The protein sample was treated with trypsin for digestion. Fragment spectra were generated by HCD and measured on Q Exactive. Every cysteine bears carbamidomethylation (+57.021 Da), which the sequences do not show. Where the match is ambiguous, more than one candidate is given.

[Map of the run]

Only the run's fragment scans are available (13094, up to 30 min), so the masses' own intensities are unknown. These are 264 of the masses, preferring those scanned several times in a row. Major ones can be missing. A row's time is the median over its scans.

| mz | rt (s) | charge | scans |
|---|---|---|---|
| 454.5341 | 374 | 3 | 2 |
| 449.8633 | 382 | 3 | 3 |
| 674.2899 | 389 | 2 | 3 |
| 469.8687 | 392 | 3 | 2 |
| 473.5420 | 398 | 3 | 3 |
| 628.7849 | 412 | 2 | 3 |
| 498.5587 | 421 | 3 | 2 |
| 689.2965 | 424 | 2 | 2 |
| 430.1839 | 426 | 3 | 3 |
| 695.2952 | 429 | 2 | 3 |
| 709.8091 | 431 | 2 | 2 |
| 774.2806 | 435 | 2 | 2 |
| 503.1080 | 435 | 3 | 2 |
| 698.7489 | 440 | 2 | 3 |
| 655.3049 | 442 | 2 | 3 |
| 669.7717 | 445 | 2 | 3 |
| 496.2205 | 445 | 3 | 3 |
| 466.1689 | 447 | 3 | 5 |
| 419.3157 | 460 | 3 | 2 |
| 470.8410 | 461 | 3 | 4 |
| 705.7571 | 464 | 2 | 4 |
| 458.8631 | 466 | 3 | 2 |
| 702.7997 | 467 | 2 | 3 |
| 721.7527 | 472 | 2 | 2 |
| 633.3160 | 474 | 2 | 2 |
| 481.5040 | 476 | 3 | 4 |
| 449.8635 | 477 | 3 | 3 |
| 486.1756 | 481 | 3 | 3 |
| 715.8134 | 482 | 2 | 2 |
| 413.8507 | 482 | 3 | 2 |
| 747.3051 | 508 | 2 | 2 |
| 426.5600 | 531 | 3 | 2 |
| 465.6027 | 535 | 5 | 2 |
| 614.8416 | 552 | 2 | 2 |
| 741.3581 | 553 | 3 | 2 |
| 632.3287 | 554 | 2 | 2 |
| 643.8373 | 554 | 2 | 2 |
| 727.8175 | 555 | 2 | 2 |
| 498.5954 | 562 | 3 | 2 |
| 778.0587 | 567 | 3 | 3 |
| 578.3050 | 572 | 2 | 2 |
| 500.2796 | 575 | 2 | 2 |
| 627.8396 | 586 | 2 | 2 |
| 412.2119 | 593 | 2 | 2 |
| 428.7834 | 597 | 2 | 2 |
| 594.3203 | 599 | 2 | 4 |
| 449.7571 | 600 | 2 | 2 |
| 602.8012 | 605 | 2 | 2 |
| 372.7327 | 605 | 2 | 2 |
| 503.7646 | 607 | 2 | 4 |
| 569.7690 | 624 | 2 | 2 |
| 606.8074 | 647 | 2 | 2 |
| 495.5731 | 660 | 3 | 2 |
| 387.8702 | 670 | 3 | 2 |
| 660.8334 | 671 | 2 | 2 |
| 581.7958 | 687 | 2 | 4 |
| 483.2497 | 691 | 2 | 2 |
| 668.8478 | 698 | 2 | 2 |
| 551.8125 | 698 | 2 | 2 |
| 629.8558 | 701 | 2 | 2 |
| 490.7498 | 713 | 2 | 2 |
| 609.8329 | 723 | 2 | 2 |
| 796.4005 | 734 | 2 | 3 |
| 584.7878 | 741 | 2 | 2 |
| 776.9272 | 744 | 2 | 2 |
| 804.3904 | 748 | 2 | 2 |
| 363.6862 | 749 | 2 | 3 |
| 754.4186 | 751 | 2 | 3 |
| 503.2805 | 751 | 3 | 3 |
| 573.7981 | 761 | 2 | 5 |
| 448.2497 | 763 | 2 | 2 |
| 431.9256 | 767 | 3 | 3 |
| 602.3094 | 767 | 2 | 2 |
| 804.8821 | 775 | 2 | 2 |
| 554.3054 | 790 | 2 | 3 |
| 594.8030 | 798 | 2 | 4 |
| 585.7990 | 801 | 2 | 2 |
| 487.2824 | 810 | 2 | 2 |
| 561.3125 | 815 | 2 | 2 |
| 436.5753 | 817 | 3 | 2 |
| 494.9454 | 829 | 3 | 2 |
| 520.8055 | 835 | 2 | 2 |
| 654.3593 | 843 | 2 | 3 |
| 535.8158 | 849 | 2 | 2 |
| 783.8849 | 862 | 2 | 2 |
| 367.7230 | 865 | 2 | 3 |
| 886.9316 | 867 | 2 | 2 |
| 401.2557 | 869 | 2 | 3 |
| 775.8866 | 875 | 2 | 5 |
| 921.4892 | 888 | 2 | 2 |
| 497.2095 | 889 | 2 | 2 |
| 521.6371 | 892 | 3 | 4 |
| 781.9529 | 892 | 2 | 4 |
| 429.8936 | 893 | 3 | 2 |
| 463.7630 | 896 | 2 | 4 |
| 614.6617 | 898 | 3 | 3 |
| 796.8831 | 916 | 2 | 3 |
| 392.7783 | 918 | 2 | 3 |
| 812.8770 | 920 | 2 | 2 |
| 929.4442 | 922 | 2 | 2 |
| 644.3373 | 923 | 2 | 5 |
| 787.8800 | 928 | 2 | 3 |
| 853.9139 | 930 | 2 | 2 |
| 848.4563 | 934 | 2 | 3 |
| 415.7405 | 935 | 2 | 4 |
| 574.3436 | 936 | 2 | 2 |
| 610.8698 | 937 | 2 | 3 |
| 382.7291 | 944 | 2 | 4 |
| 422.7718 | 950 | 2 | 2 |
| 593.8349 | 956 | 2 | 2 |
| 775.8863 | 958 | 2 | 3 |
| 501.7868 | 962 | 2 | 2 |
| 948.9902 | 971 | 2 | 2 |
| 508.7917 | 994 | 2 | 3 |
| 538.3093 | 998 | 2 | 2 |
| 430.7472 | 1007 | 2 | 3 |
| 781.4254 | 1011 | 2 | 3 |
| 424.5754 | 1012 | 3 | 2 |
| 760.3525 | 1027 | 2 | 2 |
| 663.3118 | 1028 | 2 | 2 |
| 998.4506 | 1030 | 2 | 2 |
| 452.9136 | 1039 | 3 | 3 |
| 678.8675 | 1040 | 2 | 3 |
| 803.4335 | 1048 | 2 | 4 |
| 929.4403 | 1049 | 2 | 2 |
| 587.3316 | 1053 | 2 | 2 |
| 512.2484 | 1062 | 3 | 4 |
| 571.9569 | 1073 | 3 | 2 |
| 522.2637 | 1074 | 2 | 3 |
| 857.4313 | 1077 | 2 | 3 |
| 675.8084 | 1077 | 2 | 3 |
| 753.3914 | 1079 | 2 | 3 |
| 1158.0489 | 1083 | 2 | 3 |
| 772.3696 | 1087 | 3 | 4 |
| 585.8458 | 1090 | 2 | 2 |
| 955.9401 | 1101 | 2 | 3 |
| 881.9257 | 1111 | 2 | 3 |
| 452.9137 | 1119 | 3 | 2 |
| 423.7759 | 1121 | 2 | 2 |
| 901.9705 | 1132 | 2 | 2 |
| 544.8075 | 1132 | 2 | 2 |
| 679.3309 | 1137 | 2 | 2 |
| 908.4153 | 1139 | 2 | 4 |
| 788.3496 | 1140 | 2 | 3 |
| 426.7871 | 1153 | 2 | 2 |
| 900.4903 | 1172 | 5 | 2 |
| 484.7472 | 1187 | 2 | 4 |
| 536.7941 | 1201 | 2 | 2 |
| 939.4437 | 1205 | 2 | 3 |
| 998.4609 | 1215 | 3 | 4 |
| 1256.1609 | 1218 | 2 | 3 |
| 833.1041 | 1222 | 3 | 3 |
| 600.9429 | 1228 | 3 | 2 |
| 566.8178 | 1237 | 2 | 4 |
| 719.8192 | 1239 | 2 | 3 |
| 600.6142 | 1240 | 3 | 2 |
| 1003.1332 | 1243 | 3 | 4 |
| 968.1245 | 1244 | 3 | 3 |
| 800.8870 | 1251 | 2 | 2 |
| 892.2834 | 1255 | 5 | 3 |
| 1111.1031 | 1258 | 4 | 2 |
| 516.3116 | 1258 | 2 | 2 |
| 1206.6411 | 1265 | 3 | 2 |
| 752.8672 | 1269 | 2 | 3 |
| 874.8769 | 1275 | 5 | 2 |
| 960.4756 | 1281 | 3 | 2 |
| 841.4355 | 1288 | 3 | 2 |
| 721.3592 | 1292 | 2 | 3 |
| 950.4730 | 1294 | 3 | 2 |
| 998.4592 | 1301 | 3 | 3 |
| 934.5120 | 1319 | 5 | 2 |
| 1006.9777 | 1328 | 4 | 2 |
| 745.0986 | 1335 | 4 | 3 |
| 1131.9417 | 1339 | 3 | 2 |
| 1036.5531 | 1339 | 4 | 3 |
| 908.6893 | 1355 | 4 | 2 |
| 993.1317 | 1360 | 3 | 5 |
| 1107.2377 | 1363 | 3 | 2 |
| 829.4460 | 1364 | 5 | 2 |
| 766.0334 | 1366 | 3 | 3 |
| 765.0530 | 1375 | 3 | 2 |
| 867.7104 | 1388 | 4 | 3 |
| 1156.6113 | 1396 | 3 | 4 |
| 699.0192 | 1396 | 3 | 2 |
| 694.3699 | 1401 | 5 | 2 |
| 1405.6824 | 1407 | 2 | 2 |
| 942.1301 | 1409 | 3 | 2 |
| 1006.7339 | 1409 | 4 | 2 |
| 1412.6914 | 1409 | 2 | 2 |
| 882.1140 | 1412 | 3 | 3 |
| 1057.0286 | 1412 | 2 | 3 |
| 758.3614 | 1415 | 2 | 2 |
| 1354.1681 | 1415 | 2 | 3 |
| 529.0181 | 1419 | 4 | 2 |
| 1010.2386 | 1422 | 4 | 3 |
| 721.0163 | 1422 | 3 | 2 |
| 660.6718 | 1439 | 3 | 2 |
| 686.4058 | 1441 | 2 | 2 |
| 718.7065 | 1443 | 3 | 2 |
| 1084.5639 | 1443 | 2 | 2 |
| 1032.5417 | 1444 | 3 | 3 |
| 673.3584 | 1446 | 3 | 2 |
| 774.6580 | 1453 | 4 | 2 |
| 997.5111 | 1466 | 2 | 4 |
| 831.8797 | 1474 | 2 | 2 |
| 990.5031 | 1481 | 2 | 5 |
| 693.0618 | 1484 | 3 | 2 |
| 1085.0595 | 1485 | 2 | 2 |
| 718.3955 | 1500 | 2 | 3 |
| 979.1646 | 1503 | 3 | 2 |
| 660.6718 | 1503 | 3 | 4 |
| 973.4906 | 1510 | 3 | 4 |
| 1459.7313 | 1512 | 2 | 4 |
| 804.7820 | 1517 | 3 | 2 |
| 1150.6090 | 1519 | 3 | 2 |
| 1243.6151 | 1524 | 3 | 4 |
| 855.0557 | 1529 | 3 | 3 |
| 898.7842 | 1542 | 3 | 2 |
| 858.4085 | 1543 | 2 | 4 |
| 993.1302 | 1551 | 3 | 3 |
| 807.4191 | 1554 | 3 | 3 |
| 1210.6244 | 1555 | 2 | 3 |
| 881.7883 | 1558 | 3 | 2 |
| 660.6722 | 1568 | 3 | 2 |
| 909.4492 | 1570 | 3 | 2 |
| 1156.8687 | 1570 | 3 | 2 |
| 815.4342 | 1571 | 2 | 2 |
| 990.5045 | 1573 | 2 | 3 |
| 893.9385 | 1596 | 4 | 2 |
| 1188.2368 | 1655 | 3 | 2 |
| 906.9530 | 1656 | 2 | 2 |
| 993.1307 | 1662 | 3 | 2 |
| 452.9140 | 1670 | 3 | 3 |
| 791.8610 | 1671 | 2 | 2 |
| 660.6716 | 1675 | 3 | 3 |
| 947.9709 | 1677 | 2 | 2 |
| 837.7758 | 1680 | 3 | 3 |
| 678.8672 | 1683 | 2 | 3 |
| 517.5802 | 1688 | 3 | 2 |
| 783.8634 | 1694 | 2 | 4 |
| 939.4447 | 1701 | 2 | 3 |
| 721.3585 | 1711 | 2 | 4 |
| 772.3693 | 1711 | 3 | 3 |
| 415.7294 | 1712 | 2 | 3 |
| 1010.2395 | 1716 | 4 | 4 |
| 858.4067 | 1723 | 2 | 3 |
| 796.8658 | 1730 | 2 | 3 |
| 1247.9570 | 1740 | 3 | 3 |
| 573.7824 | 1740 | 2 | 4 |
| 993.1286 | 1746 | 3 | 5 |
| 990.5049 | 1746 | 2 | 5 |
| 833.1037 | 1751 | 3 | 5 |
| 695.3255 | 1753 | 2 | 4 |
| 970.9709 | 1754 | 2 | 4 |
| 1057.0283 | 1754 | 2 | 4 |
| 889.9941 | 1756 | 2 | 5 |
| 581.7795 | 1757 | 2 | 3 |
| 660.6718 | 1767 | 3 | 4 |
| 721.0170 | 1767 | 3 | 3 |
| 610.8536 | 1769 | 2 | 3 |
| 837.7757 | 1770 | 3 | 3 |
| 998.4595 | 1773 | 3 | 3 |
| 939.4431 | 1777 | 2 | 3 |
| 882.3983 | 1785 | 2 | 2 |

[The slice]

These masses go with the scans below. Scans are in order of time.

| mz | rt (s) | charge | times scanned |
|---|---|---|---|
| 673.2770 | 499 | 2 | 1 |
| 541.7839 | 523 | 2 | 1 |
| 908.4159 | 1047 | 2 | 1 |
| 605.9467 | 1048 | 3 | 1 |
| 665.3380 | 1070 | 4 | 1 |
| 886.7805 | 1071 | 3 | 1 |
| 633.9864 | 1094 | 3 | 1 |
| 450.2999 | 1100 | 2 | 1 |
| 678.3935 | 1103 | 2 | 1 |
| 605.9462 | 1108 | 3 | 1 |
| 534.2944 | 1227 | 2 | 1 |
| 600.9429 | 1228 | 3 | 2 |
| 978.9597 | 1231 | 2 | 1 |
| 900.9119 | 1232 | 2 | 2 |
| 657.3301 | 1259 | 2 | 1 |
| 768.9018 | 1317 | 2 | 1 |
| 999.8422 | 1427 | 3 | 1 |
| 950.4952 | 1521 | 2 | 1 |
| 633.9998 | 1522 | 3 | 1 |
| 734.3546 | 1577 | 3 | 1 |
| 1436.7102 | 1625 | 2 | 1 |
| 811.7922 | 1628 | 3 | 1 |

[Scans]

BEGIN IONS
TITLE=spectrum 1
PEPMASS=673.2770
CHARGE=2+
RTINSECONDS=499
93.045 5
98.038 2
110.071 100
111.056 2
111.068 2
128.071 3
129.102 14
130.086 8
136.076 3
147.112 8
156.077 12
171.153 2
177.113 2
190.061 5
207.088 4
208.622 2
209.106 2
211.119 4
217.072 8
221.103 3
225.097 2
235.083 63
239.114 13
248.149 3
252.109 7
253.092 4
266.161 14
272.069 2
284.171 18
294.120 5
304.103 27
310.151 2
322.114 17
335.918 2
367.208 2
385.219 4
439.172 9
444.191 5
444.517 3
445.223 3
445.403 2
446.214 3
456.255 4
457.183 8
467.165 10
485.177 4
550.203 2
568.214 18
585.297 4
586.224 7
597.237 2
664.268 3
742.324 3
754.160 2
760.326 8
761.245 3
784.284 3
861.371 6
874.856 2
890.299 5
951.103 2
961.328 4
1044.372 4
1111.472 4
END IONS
Annotation: none made
Best hit: unassigned

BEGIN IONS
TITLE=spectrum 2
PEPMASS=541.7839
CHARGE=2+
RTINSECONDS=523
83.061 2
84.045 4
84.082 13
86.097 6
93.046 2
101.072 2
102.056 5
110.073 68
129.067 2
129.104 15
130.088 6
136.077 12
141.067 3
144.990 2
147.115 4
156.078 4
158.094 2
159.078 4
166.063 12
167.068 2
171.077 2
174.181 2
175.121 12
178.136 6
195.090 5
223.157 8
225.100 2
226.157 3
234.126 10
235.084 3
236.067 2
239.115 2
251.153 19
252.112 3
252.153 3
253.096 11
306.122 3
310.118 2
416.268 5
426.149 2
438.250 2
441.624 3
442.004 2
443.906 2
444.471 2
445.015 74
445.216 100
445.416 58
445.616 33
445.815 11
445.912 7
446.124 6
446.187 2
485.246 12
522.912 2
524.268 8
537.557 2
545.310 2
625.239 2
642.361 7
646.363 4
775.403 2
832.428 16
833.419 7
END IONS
Annotation: 175.12 [y(1)], 416.27 [y(3)], 545.31 [y(4)], 646.36 [y(5)], 775.40 [y(6)], 832.43 [y(7)], 485.25 [y(8)^2], 251.15 [b(2)], 158.09 [y(1)-NH3], 223.16 [a(2)], 84.05 [Imm-E-H2O], 86.10 [Imm-L/I], 101.07 [Imm-Q], 102.06 [Imm-E], 110.07 [Imm-H]
Best hit: LHGETEQLR
Certainty: high, 99%

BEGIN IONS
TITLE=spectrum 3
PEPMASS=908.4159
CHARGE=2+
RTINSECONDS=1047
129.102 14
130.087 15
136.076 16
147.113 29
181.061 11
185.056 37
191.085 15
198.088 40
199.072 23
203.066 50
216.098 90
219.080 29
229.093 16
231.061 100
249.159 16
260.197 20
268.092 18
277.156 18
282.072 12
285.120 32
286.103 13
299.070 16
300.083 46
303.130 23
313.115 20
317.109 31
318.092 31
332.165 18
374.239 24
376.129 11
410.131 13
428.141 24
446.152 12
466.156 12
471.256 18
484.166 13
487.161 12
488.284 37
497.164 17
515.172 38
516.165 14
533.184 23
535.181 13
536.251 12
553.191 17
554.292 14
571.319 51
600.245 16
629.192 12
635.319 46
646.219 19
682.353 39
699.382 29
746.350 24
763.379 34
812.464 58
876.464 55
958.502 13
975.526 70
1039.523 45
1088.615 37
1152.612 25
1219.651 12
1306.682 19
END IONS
Annotation: 147.11 [y(1)], 260.20 [y(2)], 374.24 [y(3)], 488.28 [y(4)], 635.32 [y(5)], 763.38 [y(6)], 876.46 [y(7)], 1039.52 [y(8)], 1152.61 [y(9)], 231.06 [b(2)], 318.09 [b(3)], 446.15 [b(4)], 533.18 [b(5)], 129.10 [y(1)-H2O], 130.09 [y(1)-NH3], 471.26 [y(4)-NH3], 571.32 [y(5)-CH4SO], 699.38 [y(6)-CH4SO], 746.35 [y(6)-NH3], 812.46 [y(7)-CH4SO], 975.53 [y(8)-CH4SO], 1088.62 [y(9)-CH4SO], 1219.65 [y(10)-CH4SO], 1306.68 [y(11)-CH4SO], 300.08 [b(3)-H2O], 428.14 [b(4)-H2O], 515.17 [b(5)-H2O], 646.22 [b(6)-H2O], 203.07 [a(2)], 191.09 [internal-SM-CO], 198.09 [internal-SQ-H2O], 216.10 [internal-SQ], 219.08 [internal-SM], 229.09 [internal-NN], 249.16 [internal-LY-CO], 277.16 [internal-LY], 285.12 [internal-SQS-H2O], 303.13 [internal-SQS], 332.17 [internal-SML], 376.13 [internal-M[Oxidation]NN], 136.08 [Imm-Y]
Best hit: DDSQSMLYLQM[Oxidation]NNLK
Certainty: high, 99%

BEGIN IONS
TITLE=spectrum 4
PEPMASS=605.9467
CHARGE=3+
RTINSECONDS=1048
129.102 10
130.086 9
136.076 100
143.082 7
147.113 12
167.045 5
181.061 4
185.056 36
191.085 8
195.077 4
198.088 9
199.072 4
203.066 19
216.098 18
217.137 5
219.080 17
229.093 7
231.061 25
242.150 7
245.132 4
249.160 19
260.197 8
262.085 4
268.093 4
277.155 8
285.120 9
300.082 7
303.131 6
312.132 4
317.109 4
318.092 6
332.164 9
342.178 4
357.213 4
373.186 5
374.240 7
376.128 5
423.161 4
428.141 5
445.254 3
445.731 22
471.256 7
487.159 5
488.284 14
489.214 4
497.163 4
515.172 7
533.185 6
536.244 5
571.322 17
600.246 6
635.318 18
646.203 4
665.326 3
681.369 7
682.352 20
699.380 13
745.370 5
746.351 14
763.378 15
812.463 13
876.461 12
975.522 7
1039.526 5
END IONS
Same neutral mass as scan 3, in a different charge state and at about the same time. The peaks in common include scan 3's y(1), y(2), y(3), y(4), y(5), y(6), y(7) and y(8).
Annotation: 147.11 [y(1)], 260.20 [y(2)], 374.24 [y(3)], 488.28 [y(4)], 635.32 [y(5)], 763.38 [y(6)], 876.46 [y(7)], 1039.53 [y(8)], 231.06 [b(2)], 318.09 [b(3)], 533.19 [b(5)], 129.10 [y(1)-H2O], 130.09 [y(1)-NH3], 357.21 [y(3)-NH3], 471.26 [y(4)-NH3], 571.32 [y(5)-CH4SO], 699.38 [y(6)-CH4SO], 746.35 [y(6)-NH3], 812.46 [y(7)-CH4SO], 975.52 [y(8)-CH4SO], 300.08 [b(3)-H2O], 428.14 [b(4)-H2O], 515.17 [b(5)-H2O], 203.07 [a(2)], 191.09 [internal-SM-CO], 198.09 [internal-SQ-H2O], 216.10 [internal-SQ], 217.14 [internal-ML-CO], 219.08 [internal-SM], 229.09 [internal-NN], 242.15 [internal-LQ], 245.13 [internal-ML], 249.16 [internal-LY-CO], 262.09 [internal-M[Oxidation]N], 277.16 [internal-LY], 285.12 [internal-SQS-H2O], 303.13 [internal-SQS], 332.16 [internal-SML], 342.18 [internal-NNL], 376.13 [internal-M[Oxidation]NN], 489.21 [internal-M[Oxidation]NNL], 136.08 [Imm-Y]
Best hit: DDSQSMLYLQM[Oxidation]NNLK
Certainty: high, 99%

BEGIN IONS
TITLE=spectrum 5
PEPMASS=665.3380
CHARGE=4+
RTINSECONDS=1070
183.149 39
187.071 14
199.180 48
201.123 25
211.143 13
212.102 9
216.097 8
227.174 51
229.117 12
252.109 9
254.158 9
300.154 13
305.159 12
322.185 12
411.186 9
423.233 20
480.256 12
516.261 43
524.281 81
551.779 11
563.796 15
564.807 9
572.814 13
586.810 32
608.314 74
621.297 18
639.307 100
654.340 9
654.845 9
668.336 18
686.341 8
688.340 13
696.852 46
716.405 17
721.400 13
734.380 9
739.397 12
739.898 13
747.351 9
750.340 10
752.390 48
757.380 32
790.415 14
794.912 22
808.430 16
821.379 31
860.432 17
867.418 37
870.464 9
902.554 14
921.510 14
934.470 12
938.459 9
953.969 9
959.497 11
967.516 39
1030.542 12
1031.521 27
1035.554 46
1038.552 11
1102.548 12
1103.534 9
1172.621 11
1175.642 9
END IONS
Annotation: 322.19 [y(2)], 423.23 [y(3)], 524.28 [y(4)], 639.31 [y(5)], 752.39 [y(6)], 867.42 [y(7)], 938.46 [y(8)], 254.16 [b(2)], 608.31 [b(6)], 721.40 [b(7)], 808.43 [b(8)], 921.51 [b(9)], 1035.55 [b(10)], 1172.62 [b(11)], 586.81 [b(11)^2], 668.34 [b(12)^2], 696.85 [b(13)^2], 953.97 [b(18)^2], 305.16 [y(2)-NH3], 621.30 [y(5)-H2O], 734.38 [y(6)-H2O], 790.42 [b(8)-H2O], 688.34 [b(13)-NH3^2], 794.91 [b(15)-H2O^2], 187.07 [internal-AD], 201.12 [internal-LS], 216.10 [internal-TN], 229.12 [internal-DL], 252.11 [internal-NH], 300.15 [internal-ADL]
Best hit: RPAPADLSINHYGLTNADLDTTFR
Certainty: high, 99%

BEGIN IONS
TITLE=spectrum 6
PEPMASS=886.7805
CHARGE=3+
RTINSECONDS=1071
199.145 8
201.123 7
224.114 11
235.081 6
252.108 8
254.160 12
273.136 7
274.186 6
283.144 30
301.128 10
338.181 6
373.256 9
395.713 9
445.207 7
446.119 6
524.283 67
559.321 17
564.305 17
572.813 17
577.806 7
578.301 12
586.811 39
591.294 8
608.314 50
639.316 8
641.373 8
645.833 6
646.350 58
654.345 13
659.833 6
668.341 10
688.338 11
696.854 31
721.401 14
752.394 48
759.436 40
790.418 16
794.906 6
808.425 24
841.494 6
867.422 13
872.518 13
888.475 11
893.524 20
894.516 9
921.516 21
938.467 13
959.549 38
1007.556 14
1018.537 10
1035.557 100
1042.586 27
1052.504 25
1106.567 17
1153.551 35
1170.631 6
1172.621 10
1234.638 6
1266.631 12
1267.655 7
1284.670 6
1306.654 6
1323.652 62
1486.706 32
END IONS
The same neutral mass as scan 5, at another charge and at about the same time. Shared peaks include that scan's b(11)^2, b(12)^2, b(13)^2, y(4), y(5), y(6), y(7) and y(8).
Annotation: 524.28 [y(4)], 639.32 [y(5)], 752.39 [y(6)], 867.42 [y(7)], 938.47 [y(8)], 1052.50 [y(9)], 1153.55 [y(10)], 1266.63 [y(11)], 1323.65 [y(12)], 1486.71 [y(13)], 254.16 [b(2)], 608.31 [b(6)], 721.40 [b(7)], 808.43 [b(8)], 921.52 [b(9)], 1035.56 [b(10)], 1172.62 [b(11)], 586.81 [b(11)^2], 668.34 [b(12)^2], 696.85 [b(13)^2], 591.29 [b(6)-NH3], 790.42 [b(8)-H2O], 395.71 [b(8)-H2O^2], 1018.54 [b(10)-NH3], 577.81 [b(11)-H2O^2], 578.30 [b(11)-NH3^2], 659.83 [b(12)-NH3^2], 688.34 [b(13)-NH3^2], 794.91 [b(15)-H2O^2], 893.52 [a(9)], 1007.56 [a(10)], 201.12 [internal-LS], 224.11 [internal-NH-CO], 252.11 [internal-NH], 273.14 [internal-HY-CO], 301.13 [internal-HY]
Best hit: RPAPADLSINHYGLTNADLDTTFR
Certainty: high, 99%

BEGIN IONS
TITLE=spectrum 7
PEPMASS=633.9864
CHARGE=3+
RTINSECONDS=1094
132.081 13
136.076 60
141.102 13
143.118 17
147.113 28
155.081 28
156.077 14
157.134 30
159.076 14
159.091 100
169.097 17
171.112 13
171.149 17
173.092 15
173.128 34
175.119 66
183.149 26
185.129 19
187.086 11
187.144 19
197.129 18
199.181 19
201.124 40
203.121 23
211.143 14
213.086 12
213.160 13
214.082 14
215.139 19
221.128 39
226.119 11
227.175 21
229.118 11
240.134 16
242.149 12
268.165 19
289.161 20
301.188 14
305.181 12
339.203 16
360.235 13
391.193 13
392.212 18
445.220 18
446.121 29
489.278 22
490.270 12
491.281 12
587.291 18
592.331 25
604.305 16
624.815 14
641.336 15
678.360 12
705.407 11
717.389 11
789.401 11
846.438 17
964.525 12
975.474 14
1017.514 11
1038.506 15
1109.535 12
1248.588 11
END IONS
Annotation: 175.12 [y(1)], 360.24 [y(3)], 489.28 [y(4)], 604.31 [y(5)], 717.39 [y(6)], 846.44 [y(7)], 975.47 [y(8)], 1248.59 [y(10)], 185.13 [b(2)], 339.20 [b(4)], 157.13 [a(2)], 226.12 [internal-APG], 242.15 [internal-GLA], 268.17 [internal-PGL], 159.09 [Imm-W]
Best hit: LAPGLAESWEELDEGKR
Certainty: high, 99%

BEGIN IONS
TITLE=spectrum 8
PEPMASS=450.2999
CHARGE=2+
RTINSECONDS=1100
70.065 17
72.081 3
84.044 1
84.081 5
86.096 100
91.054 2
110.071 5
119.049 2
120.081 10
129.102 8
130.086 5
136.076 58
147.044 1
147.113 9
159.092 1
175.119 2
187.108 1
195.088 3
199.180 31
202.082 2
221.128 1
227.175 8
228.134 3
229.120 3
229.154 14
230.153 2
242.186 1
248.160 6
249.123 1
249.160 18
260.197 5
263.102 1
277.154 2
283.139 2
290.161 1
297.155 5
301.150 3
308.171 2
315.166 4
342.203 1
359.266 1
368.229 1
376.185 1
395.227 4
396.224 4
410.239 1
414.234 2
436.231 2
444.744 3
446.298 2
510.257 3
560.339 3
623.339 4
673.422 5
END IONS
Annotation: 147.11 [y(1)], 260.20 [y(2)], 359.27 [y(3)], 446.30 [y(4)], 560.34 [y(5)], 673.42 [y(6)], 227.18 [b(2)], 129.10 [y(1)-H2O], 130.09 [y(1)-NH3], 242.19 [y(2)-H2O], 199.18 [a(2)], 187.11 [internal-SV], 202.08 [internal-NS], 228.13 [internal-IN], 283.14 [internal-NSV-H2O], 297.16 [internal-INS-H2O], 301.15 [internal-NSV], 315.17 [internal-INS], 414.23 [internal-INSV], 72.08 [Imm-V], 84.08 [Imm-K-NH3], 86.10 [Imm-L/I]
Best hit: LLINSVIK
Certainty: high, 99%

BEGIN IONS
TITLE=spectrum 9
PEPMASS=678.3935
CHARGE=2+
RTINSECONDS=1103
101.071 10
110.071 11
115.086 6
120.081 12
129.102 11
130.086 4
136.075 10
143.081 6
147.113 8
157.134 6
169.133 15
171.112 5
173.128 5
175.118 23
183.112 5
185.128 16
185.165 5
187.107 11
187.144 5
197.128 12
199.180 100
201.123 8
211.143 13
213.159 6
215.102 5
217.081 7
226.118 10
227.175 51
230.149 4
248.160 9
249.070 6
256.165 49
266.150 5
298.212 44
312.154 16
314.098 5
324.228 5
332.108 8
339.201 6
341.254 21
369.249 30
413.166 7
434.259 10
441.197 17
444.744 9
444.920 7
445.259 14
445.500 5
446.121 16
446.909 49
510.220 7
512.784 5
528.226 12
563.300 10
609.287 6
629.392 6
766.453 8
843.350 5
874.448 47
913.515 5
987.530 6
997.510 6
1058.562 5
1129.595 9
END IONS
Annotation: none made
Best hit: no confident match

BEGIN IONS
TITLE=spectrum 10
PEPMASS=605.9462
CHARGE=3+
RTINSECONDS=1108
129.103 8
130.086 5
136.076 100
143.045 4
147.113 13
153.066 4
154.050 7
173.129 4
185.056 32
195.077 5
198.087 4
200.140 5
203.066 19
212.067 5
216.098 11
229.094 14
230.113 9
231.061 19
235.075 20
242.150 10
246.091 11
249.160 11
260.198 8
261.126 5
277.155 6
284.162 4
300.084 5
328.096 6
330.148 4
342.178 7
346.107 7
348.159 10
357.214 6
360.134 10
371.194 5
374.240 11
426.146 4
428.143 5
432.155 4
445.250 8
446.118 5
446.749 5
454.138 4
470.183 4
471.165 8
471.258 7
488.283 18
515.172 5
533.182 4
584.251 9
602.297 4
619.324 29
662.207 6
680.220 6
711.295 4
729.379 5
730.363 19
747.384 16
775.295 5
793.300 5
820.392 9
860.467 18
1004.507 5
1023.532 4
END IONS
Same neutral mass as scan 3, at another charge. A modification may sit on another residue here, which would move the fragments between the two sites. Recurring here: scan 3's b(2), b(5), y(1), y(2), y(3) and y(4).
Annotation: 147.11 [y(1)], 260.20 [y(2)], 374.24 [y(3)], 488.28 [y(4)], 619.32 [y(5)], 747.38 [y(6)], 860.47 [y(7)], 1023.53 [y(8)], 231.06 [b(2)], 533.18 [b(5)], 680.22 [b(6)], 793.30 [b(7)], 129.10 [y(1)-H2O], 130.09 [y(1)-NH3], 357.21 [y(3)-NH3], 471.26 [y(4)-NH3], 602.30 [y(5)-NH3], 730.36 [y(6)-NH3], 300.08 [b(3)-H2O], 428.14 [b(4)-H2O], 515.17 [b(5)-H2O], 662.21 [b(6)-H2O], 775.30 [b(7)-H2O], 203.07 [a(2)], 198.09 [internal-SQ-H2O], 216.10 [internal-SQ], 229.09 [internal-NN], 235.08 [internal-SM[Oxidation]], 242.15 [internal-LQ], 246.09 [internal-MN], 249.16 [internal-LY-CO], 261.13 [internal-M[Oxidation]L], 277.16 [internal-LY], 330.15 [internal-SM[Oxidation]L-H2O], 342.18 [internal-NNL], 348.16 [internal-SM[Oxidation]L], 360.13 [internal-MNN], 136.08 [Imm-Y]
Best hit: DDSQSM[Oxidation]LYLQMNNLK
Certainty: high, 99%

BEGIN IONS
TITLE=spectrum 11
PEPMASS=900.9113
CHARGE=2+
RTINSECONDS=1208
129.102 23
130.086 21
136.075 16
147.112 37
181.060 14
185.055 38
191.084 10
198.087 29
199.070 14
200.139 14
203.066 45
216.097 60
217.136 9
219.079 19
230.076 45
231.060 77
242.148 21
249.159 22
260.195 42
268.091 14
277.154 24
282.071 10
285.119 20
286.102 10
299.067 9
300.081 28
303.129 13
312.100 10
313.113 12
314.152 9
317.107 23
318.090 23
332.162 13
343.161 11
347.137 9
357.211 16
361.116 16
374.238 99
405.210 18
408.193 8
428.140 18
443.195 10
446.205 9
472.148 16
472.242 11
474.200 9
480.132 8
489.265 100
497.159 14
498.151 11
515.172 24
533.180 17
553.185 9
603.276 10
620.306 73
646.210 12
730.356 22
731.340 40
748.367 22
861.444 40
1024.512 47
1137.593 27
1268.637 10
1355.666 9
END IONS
Relative to scan 10, the neutral mass is about 15.01 Da lighter. The peaks in common include that scan's b(2), b(5), y(1), y(2) and y(3).
Annotation: 147.11 [y(1)], 260.20 [y(2)], 374.24 [y(3)], 489.27 [y(4)], 620.31 [y(5)], 748.37 [y(6)], 861.44 [y(7)], 1024.51 [y(8)], 1137.59 [y(9)], 1268.64 [y(10)], 1355.67 [y(11)], 231.06 [b(2)], 318.09 [b(3)], 533.18 [b(5)], 129.10 [y(1)-H2O], 130.09 [y(1)-NH3], 357.21 [y(3)-NH3], 472.24 [y(4)-NH3], 603.28 [y(5)-NH3], 731.34 [y(6)-NH3], 300.08 [b(3)-H2O], 428.14 [b(4)-H2O], 515.17 [b(5)-H2O], 646.21 [b(6)-H2O], 203.07 [a(2)], 191.08 [internal-SM-CO], 198.09 [internal-SQ-H2O], 216.10 [internal-SQ], 219.08 [internal-SM], 230.08 [internal-N[Deamidated]N], 242.15 [internal-LQ], 249.16 [internal-LY-CO], 277.15 [internal-LY], 285.12 [internal-SQS-H2O], 303.13 [internal-SQS], 314.15 [internal-SML-H2O], 332.16 [internal-SML], 343.16 [internal-N[Deamidated]NL], 347.14 [internal-QSM], 361.12 [internal-MN[Deamidated]N], 405.21 [internal-YLQ], 408.19 [internal-MLY], 474.20 [internal-MN[Deamidated]NL], 136.08 [Imm-Y]
Best hit: DDSQSMLYLQMN[Deamidated]NLK
Certainty: medium, 80%
Alternative assignments: DDSQSMLYLQMNN[Deamidated]LK (very low, 15%)
Positional isomers that this scan does not fully resolve.

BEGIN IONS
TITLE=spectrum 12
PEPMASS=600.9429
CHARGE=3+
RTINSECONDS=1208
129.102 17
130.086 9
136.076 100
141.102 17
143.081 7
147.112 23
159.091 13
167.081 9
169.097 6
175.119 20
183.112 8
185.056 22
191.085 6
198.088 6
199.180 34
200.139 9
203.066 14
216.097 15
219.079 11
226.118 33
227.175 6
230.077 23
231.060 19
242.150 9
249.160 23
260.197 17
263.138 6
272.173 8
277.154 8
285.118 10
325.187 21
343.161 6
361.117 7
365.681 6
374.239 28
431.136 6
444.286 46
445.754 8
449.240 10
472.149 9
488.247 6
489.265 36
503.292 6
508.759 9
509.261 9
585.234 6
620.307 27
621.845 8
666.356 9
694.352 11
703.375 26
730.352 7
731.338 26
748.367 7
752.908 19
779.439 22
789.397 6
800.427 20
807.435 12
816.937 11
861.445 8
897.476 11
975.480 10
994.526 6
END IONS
Compared with scan 10, the neutral mass is about 15.01 Da lighter. The peaks in common include that scan's b(2), y(1), y(2) and y(3).
Annotation: 147.11 [y(1)], 260.20 [y(2)], 374.24 [y(3)], 489.27 [y(4)], 620.31 [y(5)], 748.37 [y(6)], 861.45 [y(7)], 231.06 [b(2)], 129.10 [y(1)-H2O], 130.09 [y(1)-NH3], 731.34 [y(6)-NH3], 203.07 [a(2)], 343.16 [internal-N[Deamidated]NL], 361.12 [internal-MN[Deamidated]N], 136.08 [Imm-Y]
Best hit: DDSQSMLYLQMN[Deamidated]NLK
Certainty: fairly high, 90%
Alternative assignments: DDSQSMLYLQMNN[Deamidated]LK (very low, 10%)
Positional isomers that this scan does not fully resolve.

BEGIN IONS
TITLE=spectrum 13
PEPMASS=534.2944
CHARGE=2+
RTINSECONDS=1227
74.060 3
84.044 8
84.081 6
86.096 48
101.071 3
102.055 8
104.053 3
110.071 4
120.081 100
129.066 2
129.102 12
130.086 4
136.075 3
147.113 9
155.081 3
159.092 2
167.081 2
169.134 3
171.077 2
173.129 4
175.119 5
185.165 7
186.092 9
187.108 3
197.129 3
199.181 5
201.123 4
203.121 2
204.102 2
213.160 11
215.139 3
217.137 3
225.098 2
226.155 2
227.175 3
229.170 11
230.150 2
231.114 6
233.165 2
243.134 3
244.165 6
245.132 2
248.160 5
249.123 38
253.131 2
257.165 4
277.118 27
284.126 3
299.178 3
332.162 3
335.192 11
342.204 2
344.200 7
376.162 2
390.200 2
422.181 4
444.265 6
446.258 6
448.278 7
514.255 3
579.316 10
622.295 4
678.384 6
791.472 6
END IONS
Annotation: 147.11 [y(1)], 248.16 [y(2)], 335.19 [y(3)], 448.28 [y(4)], 579.32 [y(5)], 678.38 [y(6)], 791.47 [y(7)], 277.12 [b(2)], 390.20 [b(3)], 129.10 [y(1)-H2O], 130.09 [y(1)-NH3], 230.15 [y(2)-H2O], 249.12 [a(2)], 173.13 [internal-LS-CO], 185.17 [internal-LV-CO], 201.12 [internal-LS], 203.12 [internal-VM-CO], 213.16 [internal-LV], 215.14 [internal-EL-CO], 217.14 [internal-ML-CO], 231.11 [internal-VM], 243.13 [internal-EL], 245.13 [internal-ML], 332.16 [internal-MLS], 342.20 [internal-ELV], 344.20 [internal-LVM], 74.06 [Imm-T], 84.04 [Imm-E-H2O], 84.08 [Imm-K-NH3], 86.10 [Imm-L/I], 102.06 [Imm-E], 104.05 [Imm-M], 120.08 [Imm-F]
Best hit: FELVMLSTK
Certainty: high, 99%

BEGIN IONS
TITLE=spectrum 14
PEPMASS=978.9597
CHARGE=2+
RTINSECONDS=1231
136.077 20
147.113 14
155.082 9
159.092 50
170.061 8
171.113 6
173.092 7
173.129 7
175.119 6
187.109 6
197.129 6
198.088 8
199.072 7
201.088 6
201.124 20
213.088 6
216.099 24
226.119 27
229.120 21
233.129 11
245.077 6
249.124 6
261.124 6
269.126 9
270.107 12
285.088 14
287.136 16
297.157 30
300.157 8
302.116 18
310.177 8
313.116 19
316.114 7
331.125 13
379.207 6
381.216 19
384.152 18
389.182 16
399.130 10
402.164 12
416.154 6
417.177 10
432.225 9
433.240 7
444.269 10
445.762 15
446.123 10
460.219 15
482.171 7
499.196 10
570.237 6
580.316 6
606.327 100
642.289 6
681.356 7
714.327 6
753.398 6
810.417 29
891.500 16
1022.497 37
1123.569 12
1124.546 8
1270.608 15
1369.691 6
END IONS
Annotation: 147.11 [y(1)], 310.18 [y(2)], 381.22 [y(3)], 606.33 [y(5)], 753.40 [y(6)], 810.42 [y(7)], 1022.50 [y(9)], 1270.61 [y(11)], 1369.69 [y(12)], 302.12 [b(2)], 416.15 [b(3)], 399.13 [b(3)-NH3], 499.20 [b(4)-H2O], 570.24 [b(5)-H2O], 155.08 [internal-TA-H2O], 171.11 [internal-AV], 173.09 [internal-TA], 198.09 [internal-NT-H2O], 213.09 [internal-PD], 216.10 [internal-NT], 226.12 [internal-PQ], 249.12 [internal-FT], 269.13 [internal-NTA-H2O], 270.11 [internal-PDG], 287.14 [internal-NTA], 297.16 [internal-PQA], 313.12 [internal-DNT-H2O], 331.13 [internal-DNT], 402.16 [internal-DNTA], 417.18 [internal-PDGF], 460.22 [internal-PQAY], 642.29 [internal-PDGFPQ], 136.08 [Imm-Y], 159.09 [Imm-W]
Best hit: WDNTAVFTPDGFPQAYK
Certainty: high, 99%

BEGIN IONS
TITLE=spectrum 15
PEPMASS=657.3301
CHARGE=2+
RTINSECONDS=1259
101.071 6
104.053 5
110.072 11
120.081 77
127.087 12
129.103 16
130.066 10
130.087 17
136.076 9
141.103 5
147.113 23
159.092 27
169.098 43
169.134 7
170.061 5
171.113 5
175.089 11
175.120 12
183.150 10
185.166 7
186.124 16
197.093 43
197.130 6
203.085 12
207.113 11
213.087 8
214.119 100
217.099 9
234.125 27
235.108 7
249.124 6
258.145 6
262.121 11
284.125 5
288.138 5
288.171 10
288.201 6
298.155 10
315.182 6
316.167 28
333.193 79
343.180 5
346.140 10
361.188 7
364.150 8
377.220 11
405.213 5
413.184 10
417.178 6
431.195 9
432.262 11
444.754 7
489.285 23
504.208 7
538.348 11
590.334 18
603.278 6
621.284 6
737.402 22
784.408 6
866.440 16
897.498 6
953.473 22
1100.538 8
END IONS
Annotation: 147.11 [y(1)], 333.19 [y(2)], 432.26 [y(3)], 489.29 [y(4)], 590.33 [y(5)], 737.40 [y(6)], 866.44 [y(7)], 953.47 [y(8)], 1100.54 [y(9)], 214.12 [b(2)], 361.19 [b(3)], 129.10 [y(1)-H2O], 130.09 [y(1)-NH3], 315.18 [y(2)-H2O], 316.17 [y(2)-NH3], 197.09 [b(2)-NH3], 343.18 [b(3)-H2O], 431.20 [b(4)-NH3], 186.12 [a(2)], 207.11 [internal-FS-CO], 217.10 [internal-FS-H2O], 234.13 [internal-NF-CO], 235.11 [internal-FS], 249.12 [internal-FT], 258.15 [internal-TGV], 262.12 [internal-NF], 346.14 [internal-FSE-H2O], 364.15 [internal-FSE], 405.21 [internal-FTGV], 120.08 [Imm-F], 159.09 [Imm-W]
Best hit: VNFSEFTGVWK
Certainty: high, 99%

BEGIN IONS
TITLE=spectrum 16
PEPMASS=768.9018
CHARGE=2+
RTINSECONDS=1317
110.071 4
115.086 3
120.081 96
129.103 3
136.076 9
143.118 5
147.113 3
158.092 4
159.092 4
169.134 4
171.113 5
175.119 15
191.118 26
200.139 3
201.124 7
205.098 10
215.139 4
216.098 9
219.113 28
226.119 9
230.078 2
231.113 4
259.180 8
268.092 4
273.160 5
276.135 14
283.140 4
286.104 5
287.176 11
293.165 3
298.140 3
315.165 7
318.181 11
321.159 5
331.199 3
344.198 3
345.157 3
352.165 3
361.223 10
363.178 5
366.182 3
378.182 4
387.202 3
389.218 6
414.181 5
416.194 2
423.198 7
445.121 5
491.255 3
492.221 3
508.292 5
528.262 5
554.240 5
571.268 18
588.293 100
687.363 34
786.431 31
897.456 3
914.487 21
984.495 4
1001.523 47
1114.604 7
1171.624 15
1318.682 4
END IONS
Annotation: 175.12 [y(1)], 363.18 [y(3)], 588.29 [y(5)], 687.36 [y(6)], 786.43 [y(7)], 914.49 [y(8)], 1001.52 [y(9)], 1114.60 [y(10)], 1171.62 [y(11)], 1318.68 [y(12)], 219.11 [b(2)], 366.18 [b(3)], 158.09 [y(1)-NH3], 571.27 [y(5)-NH3], 897.46 [y(8)-NH3], 984.50 [y(9)-NH3], 191.12 [a(2)], 143.12 [internal-GL-CO], 171.11 [internal-GL], 201.12 [internal-LS], 205.10 [internal-FG], 216.10 [internal-SQ], 226.12 [internal-PQ], 276.14 [internal-AFG], 283.14 [internal-PQG], 315.17 [internal-SQV], 318.18 [internal-FGL], 389.22 [internal-AFGL], 414.18 [internal-PQGM], 120.08 [Imm-F]
Best hit: FAFGLSQVVPQGMR
Certainty: high, 99%

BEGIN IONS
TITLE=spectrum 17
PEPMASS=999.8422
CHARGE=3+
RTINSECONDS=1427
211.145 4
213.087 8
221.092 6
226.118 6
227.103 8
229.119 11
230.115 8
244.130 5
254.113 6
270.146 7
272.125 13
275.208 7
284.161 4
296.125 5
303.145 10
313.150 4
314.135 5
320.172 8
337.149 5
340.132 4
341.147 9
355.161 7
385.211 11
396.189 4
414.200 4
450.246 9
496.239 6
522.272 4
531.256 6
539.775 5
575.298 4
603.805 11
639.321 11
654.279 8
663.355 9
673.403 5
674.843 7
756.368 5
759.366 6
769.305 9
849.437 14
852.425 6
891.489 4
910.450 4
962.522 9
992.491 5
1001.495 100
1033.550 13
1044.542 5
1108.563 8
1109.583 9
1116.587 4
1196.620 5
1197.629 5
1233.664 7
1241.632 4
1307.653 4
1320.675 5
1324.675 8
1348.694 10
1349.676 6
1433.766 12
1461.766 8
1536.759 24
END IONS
Annotation: 450.25 [y(3)], 663.36 [y(5)], 849.44 [y(6)], 962.52 [y(7)], 1109.58 [y(8)], 1196.62 [y(9)], 1324.68 [y(10)], 1536.76 [y(12)], 1044.54 [y(19)^2], 320.17 [b(2)], 756.37 [b(8)], 910.45 [b(10)], 539.78 [b(12)^2], 575.30 [b(13)^2], 603.81 [b(14)^2], 639.32 [b(15)^2], 1348.69 [b(16)], 674.84 [b(16)^2], 1461.77 [b(17)], 1307.65 [y(10)-NH3], 852.43 [y(14)-NH3^2], 303.15 [b(2)-NH3], 531.26 [b(12)-NH3^2], 1320.68 [a(16)], 1433.77 [a(17)], 226.12 [internal-PGA], 341.15 [internal-PDQ], 1197.63 [y(9) isotope]
Best hit: YRPGPGAGPGPAAGAALPDQSFLWNVFQR
Certainty: high, 99%

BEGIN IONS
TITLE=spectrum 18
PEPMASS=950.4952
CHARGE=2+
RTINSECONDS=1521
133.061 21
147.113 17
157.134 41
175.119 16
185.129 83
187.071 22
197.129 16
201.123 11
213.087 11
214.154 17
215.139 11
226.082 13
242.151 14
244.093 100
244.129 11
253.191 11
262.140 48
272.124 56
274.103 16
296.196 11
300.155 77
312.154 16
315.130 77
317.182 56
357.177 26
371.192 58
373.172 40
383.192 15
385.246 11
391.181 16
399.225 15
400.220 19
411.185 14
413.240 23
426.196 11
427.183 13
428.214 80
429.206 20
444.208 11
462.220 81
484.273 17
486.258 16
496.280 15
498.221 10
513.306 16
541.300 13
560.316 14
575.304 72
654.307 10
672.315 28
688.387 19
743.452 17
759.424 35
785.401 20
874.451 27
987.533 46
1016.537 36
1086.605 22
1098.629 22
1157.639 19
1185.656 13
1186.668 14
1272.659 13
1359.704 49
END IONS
Annotation: 147.11 [y(1)], 262.14 [y(2)], 391.18 [y(3)], 462.22 [y(4)], 575.30 [y(5)], 688.39 [y(6)], 759.42 [y(7)], 874.45 [y(8)], 987.53 [y(9)], 1086.61 [y(10)], 1157.64 [y(11)], 1272.66 [y(12)], 1359.70 [y(13)], 185.13 [b(2)], 300.16 [b(3)], 428.21 [b(4)], 541.30 [b(5)], 244.13 [y(2)-H2O], 373.17 [y(3)-H2O], 444.21 [y(4)-H2O], 411.19 [b(4)-NH3], 157.13 [a(2)], 400.22 [a(4)], 513.31 [a(5)], 187.07 [internal-AD], 201.12 [internal-IS], 214.15 [internal-QI-CO], 242.15 [internal-QI], 244.09 [internal-DQ], 274.10 [internal-SDA], 315.13 [internal-ADQ], 357.18 [internal-DQI], 399.23 [internal-DAVL], 413.24 [internal-LDAI]
Best hit: IADQISDAVLDAIIAEDK
Certainty: high, 99%

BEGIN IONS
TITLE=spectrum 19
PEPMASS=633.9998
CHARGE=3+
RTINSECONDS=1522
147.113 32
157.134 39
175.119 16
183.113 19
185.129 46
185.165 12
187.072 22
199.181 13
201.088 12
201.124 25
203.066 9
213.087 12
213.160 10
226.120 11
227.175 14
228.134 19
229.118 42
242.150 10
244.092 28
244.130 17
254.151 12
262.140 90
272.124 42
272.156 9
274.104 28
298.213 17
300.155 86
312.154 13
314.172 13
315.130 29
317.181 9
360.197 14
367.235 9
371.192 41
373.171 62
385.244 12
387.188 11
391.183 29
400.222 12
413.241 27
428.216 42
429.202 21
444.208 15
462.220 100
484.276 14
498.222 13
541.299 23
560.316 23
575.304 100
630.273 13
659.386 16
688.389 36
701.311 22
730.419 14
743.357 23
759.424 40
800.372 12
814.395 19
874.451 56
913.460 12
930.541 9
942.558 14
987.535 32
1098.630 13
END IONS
The same neutral mass as scan 18, at another charge and at about the same time. Shared peaks include that scan's y(2), y(3), y(4), y(5), y(6), y(7), y(8) and y(9).
Annotation: 147.11 [y(1)], 262.14 [y(2)], 391.18 [y(3)], 462.22 [y(4)], 575.30 [y(5)], 688.39 [y(6)], 759.42 [y(7)], 874.45 [y(8)], 987.54 [y(9)], 185.13 [b(2)], 300.16 [b(3)], 428.22 [b(4)], 541.30 [b(5)], 743.36 [b(7)], 814.40 [b(8)], 913.46 [b(9)], 244.13 [y(2)-H2O], 373.17 [y(3)-H2O], 444.21 [y(4)-H2O], 157.13 [a(2)], 400.22 [a(4)], 183.11 [internal-IS-H2O], 185.17 [internal-VL-CO], 187.07 [internal-AD], 199.18 [internal-II-CO], 201.09 [internal-AE], 201.12 [internal-IS], 203.07 [internal-SD], 213.16 [internal-VL], 227.18 [internal-II], 229.12 [internal-LD], 242.15 [internal-QI], 244.09 [internal-DQ], 274.10 [internal-SDA], 298.21 [internal-AII], 314.17 [internal-IAE], 315.13 [internal-ADQ], 387.19 [internal-ISDA], 413.24 [internal-LDAI]
Best hit: IADQISDAVLDAIIAEDK
Certainty: high, 99%

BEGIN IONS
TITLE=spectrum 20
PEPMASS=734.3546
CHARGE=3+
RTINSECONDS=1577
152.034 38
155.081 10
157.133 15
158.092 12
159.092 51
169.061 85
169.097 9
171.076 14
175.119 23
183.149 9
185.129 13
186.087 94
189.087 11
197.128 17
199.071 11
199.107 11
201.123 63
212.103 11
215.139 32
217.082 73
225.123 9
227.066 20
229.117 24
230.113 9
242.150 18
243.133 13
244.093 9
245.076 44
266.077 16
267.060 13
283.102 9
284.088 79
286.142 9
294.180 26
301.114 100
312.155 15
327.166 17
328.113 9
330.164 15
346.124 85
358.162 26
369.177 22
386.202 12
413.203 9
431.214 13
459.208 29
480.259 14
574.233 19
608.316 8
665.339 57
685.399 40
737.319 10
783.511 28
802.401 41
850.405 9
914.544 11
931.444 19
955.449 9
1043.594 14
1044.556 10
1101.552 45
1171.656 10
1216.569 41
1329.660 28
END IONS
Annotation: 294.18 [y(2)], 480.26 [y(3)], 608.32 [y(4)], 665.34 [y(5)], 802.40 [y(6)], 931.44 [y(7)], 1101.55 [y(9)], 1216.57 [y(10)], 1329.66 [y(11)], 186.09 [b(2)], 301.11 [b(3)], 169.06 [b(2)-NH3], 283.10 [b(3)-H2O], 284.09 [b(3)-NH3], 158.09 [a(2)], 189.09 [internal-TD-CO], 197.13 [internal-IT-H2O], 199.07 [internal-TD-H2O], 201.12 [internal-DI-CO], 215.14 [internal-IT], 217.08 [internal-TD], 225.12 [internal-EI-H2O], 227.07 [internal-DE-H2O], 229.12 [internal-DI], 243.13 [internal-EI], 244.09 [internal-QD], 245.08 [internal-DE], 286.14 [internal-LDG], 312.16 [internal-DIT-H2O], 328.11 [internal-TDE-H2O], 330.16 [internal-DIT], 346.12 [internal-TDE], 358.16 [internal-DEI], 459.21 [internal-ITDE], 159.09 [Imm-W]
Best hit: GQDITDEILDGLEHGQWFK
Certainty: high, 99%

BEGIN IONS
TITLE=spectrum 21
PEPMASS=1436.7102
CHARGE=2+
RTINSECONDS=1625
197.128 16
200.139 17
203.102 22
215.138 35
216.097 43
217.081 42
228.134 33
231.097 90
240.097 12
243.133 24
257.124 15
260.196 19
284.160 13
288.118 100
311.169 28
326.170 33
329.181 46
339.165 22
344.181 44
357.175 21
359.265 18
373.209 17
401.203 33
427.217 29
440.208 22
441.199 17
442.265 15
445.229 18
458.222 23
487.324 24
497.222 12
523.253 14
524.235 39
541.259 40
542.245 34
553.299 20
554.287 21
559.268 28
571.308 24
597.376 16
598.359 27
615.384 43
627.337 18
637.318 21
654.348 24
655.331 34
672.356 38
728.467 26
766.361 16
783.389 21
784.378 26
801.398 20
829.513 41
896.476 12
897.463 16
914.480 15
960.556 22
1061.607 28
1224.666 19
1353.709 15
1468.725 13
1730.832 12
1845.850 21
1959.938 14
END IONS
Annotation: 260.20 [y(2)], 359.27 [y(3)], 487.32 [y(4)], 615.38 [y(5)], 728.47 [y(6)], 829.51 [y(7)], 960.56 [y(8)], 1061.61 [y(9)], 1224.67 [y(10)], 1353.71 [y(11)], 1468.73 [y(12)], 1730.83 [y(14)], 1845.85 [y(15)], 231.10 [b(2)], 344.18 [b(3)], 445.23 [b(4)], 559.27 [b(5)], 672.36 [b(6)], 801.40 [b(7)], 914.48 [b(8)], 598.36 [y(5)-NH3], 326.17 [b(3)-H2O], 427.22 [b(4)-H2O], 541.26 [b(5)-H2O], 542.25 [b(5)-NH3], 654.35 [b(6)-H2O], 655.33 [b(6)-NH3], 783.39 [b(7)-H2O], 784.38 [b(7)-NH3], 896.48 [b(8)-H2O], 897.46 [b(8)-NH3], 203.10 [a(2)], 197.13 [internal-LT-H2O], 200.14 [internal-NI-CO], 215.14 [internal-LT], 216.10 [internal-TN], 228.13 [internal-NI], 243.13 [internal-EL], 257.12 [internal-QQ], 311.17 [internal-LTN-H2O], 329.18 [internal-LTN], 339.17 [internal-NIE-H2O], 357.18 [internal-NIE], 442.27 [internal-LTNI], 458.22 [internal-ELTN]
Best hit: TELTNIELLDDFDEYTMTIQQVIK
Certainty: high, 99%

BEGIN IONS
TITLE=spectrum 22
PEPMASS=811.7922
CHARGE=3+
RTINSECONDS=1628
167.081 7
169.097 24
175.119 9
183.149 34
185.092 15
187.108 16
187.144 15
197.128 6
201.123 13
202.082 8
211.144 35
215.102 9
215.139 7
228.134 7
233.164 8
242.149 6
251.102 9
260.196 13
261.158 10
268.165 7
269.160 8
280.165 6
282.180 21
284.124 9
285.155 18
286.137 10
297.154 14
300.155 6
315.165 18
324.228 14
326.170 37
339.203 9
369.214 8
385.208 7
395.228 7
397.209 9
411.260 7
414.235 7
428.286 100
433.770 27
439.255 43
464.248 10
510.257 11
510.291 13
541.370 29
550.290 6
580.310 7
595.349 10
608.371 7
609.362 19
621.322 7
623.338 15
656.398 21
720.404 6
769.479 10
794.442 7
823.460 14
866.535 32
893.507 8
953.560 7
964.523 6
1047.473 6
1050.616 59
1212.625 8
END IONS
Annotation: 260.20 [y(2)], 428.29 [y(4)], 541.37 [y(5)], 656.40 [y(6)], 769.48 [y(7)], 866.54 [y(8)], 433.77 [y(8)^2], 953.56 [y(9)], 1050.62 [y(10)], 285.16 [b(3)], 608.37 [b(6)], 794.44 [b(8)], 893.51 [b(9)], 411.26 [y(4)-NH3], 282.18 [internal-IPA], 286.14 [internal-DAV], 300.16 [internal-LDA], 324.23 [internal-PLL], 326.17 [internal-PLD], 339.20 [internal-QPL], 385.21 [internal-DAVV], 395.23 [internal-LPSP], 397.21 [internal-DIPA], 439.26 [internal-PLLD], 510.26 [internal-PSPLD], 510.29 [internal-PLLDA], 609.36 [internal-PLLDAV], 623.34 [internal-PSPLDI]
Best hit: GVQPLLDAVVDYLPSPLDIPAIK
Certainty: high, 99%

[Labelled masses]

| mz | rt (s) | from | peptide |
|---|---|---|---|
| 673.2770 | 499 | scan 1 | unassigned |
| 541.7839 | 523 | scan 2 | LHGETEQLR |
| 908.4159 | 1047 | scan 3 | DDSQSMLYLQM[Oxidation]NNLK |
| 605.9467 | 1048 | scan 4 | DDSQSMLYLQM[Oxidation]NNLK |
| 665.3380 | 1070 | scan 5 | RPAPADLSINHYGLTNADLDTTFR |
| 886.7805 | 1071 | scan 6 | RPAPADLSINHYGLTNADLDTTFR |
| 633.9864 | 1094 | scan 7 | LAPGLAESWEELDEGKR |
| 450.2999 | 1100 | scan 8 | LLINSVIK |
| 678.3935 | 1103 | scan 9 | unassigned |
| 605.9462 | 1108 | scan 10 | DDSQSM[Oxidation]LYLQMNNLK |
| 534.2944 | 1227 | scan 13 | FELVMLSTK |
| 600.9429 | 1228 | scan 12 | DDSQSMLYLQMN[Deamidated]NLK (site uncertain) |
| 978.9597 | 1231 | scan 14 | WDNTAVFTPDGFPQAYK |
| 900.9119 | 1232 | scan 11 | DDSQSMLYLQMN[Deamidated]NLK (site uncertain) |
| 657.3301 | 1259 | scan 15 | VNFSEFTGVWK |
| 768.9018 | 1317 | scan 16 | FAFGLSQVVPQGMR |
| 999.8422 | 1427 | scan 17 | YRPGPGAGPGPAAGAALPDQSFLWNVFQR |
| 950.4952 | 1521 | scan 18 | IADQISDAVLDAIIAEDK |
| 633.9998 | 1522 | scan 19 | IADQISDAVLDAIIAEDK |
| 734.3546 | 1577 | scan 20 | GQDITDEILDGLEHGQWFK |
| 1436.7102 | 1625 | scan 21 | TELTNIELLDDFDEYTMTIQQVIK |
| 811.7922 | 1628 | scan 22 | GVQPLLDAVVDYLPSPLDIPAIK |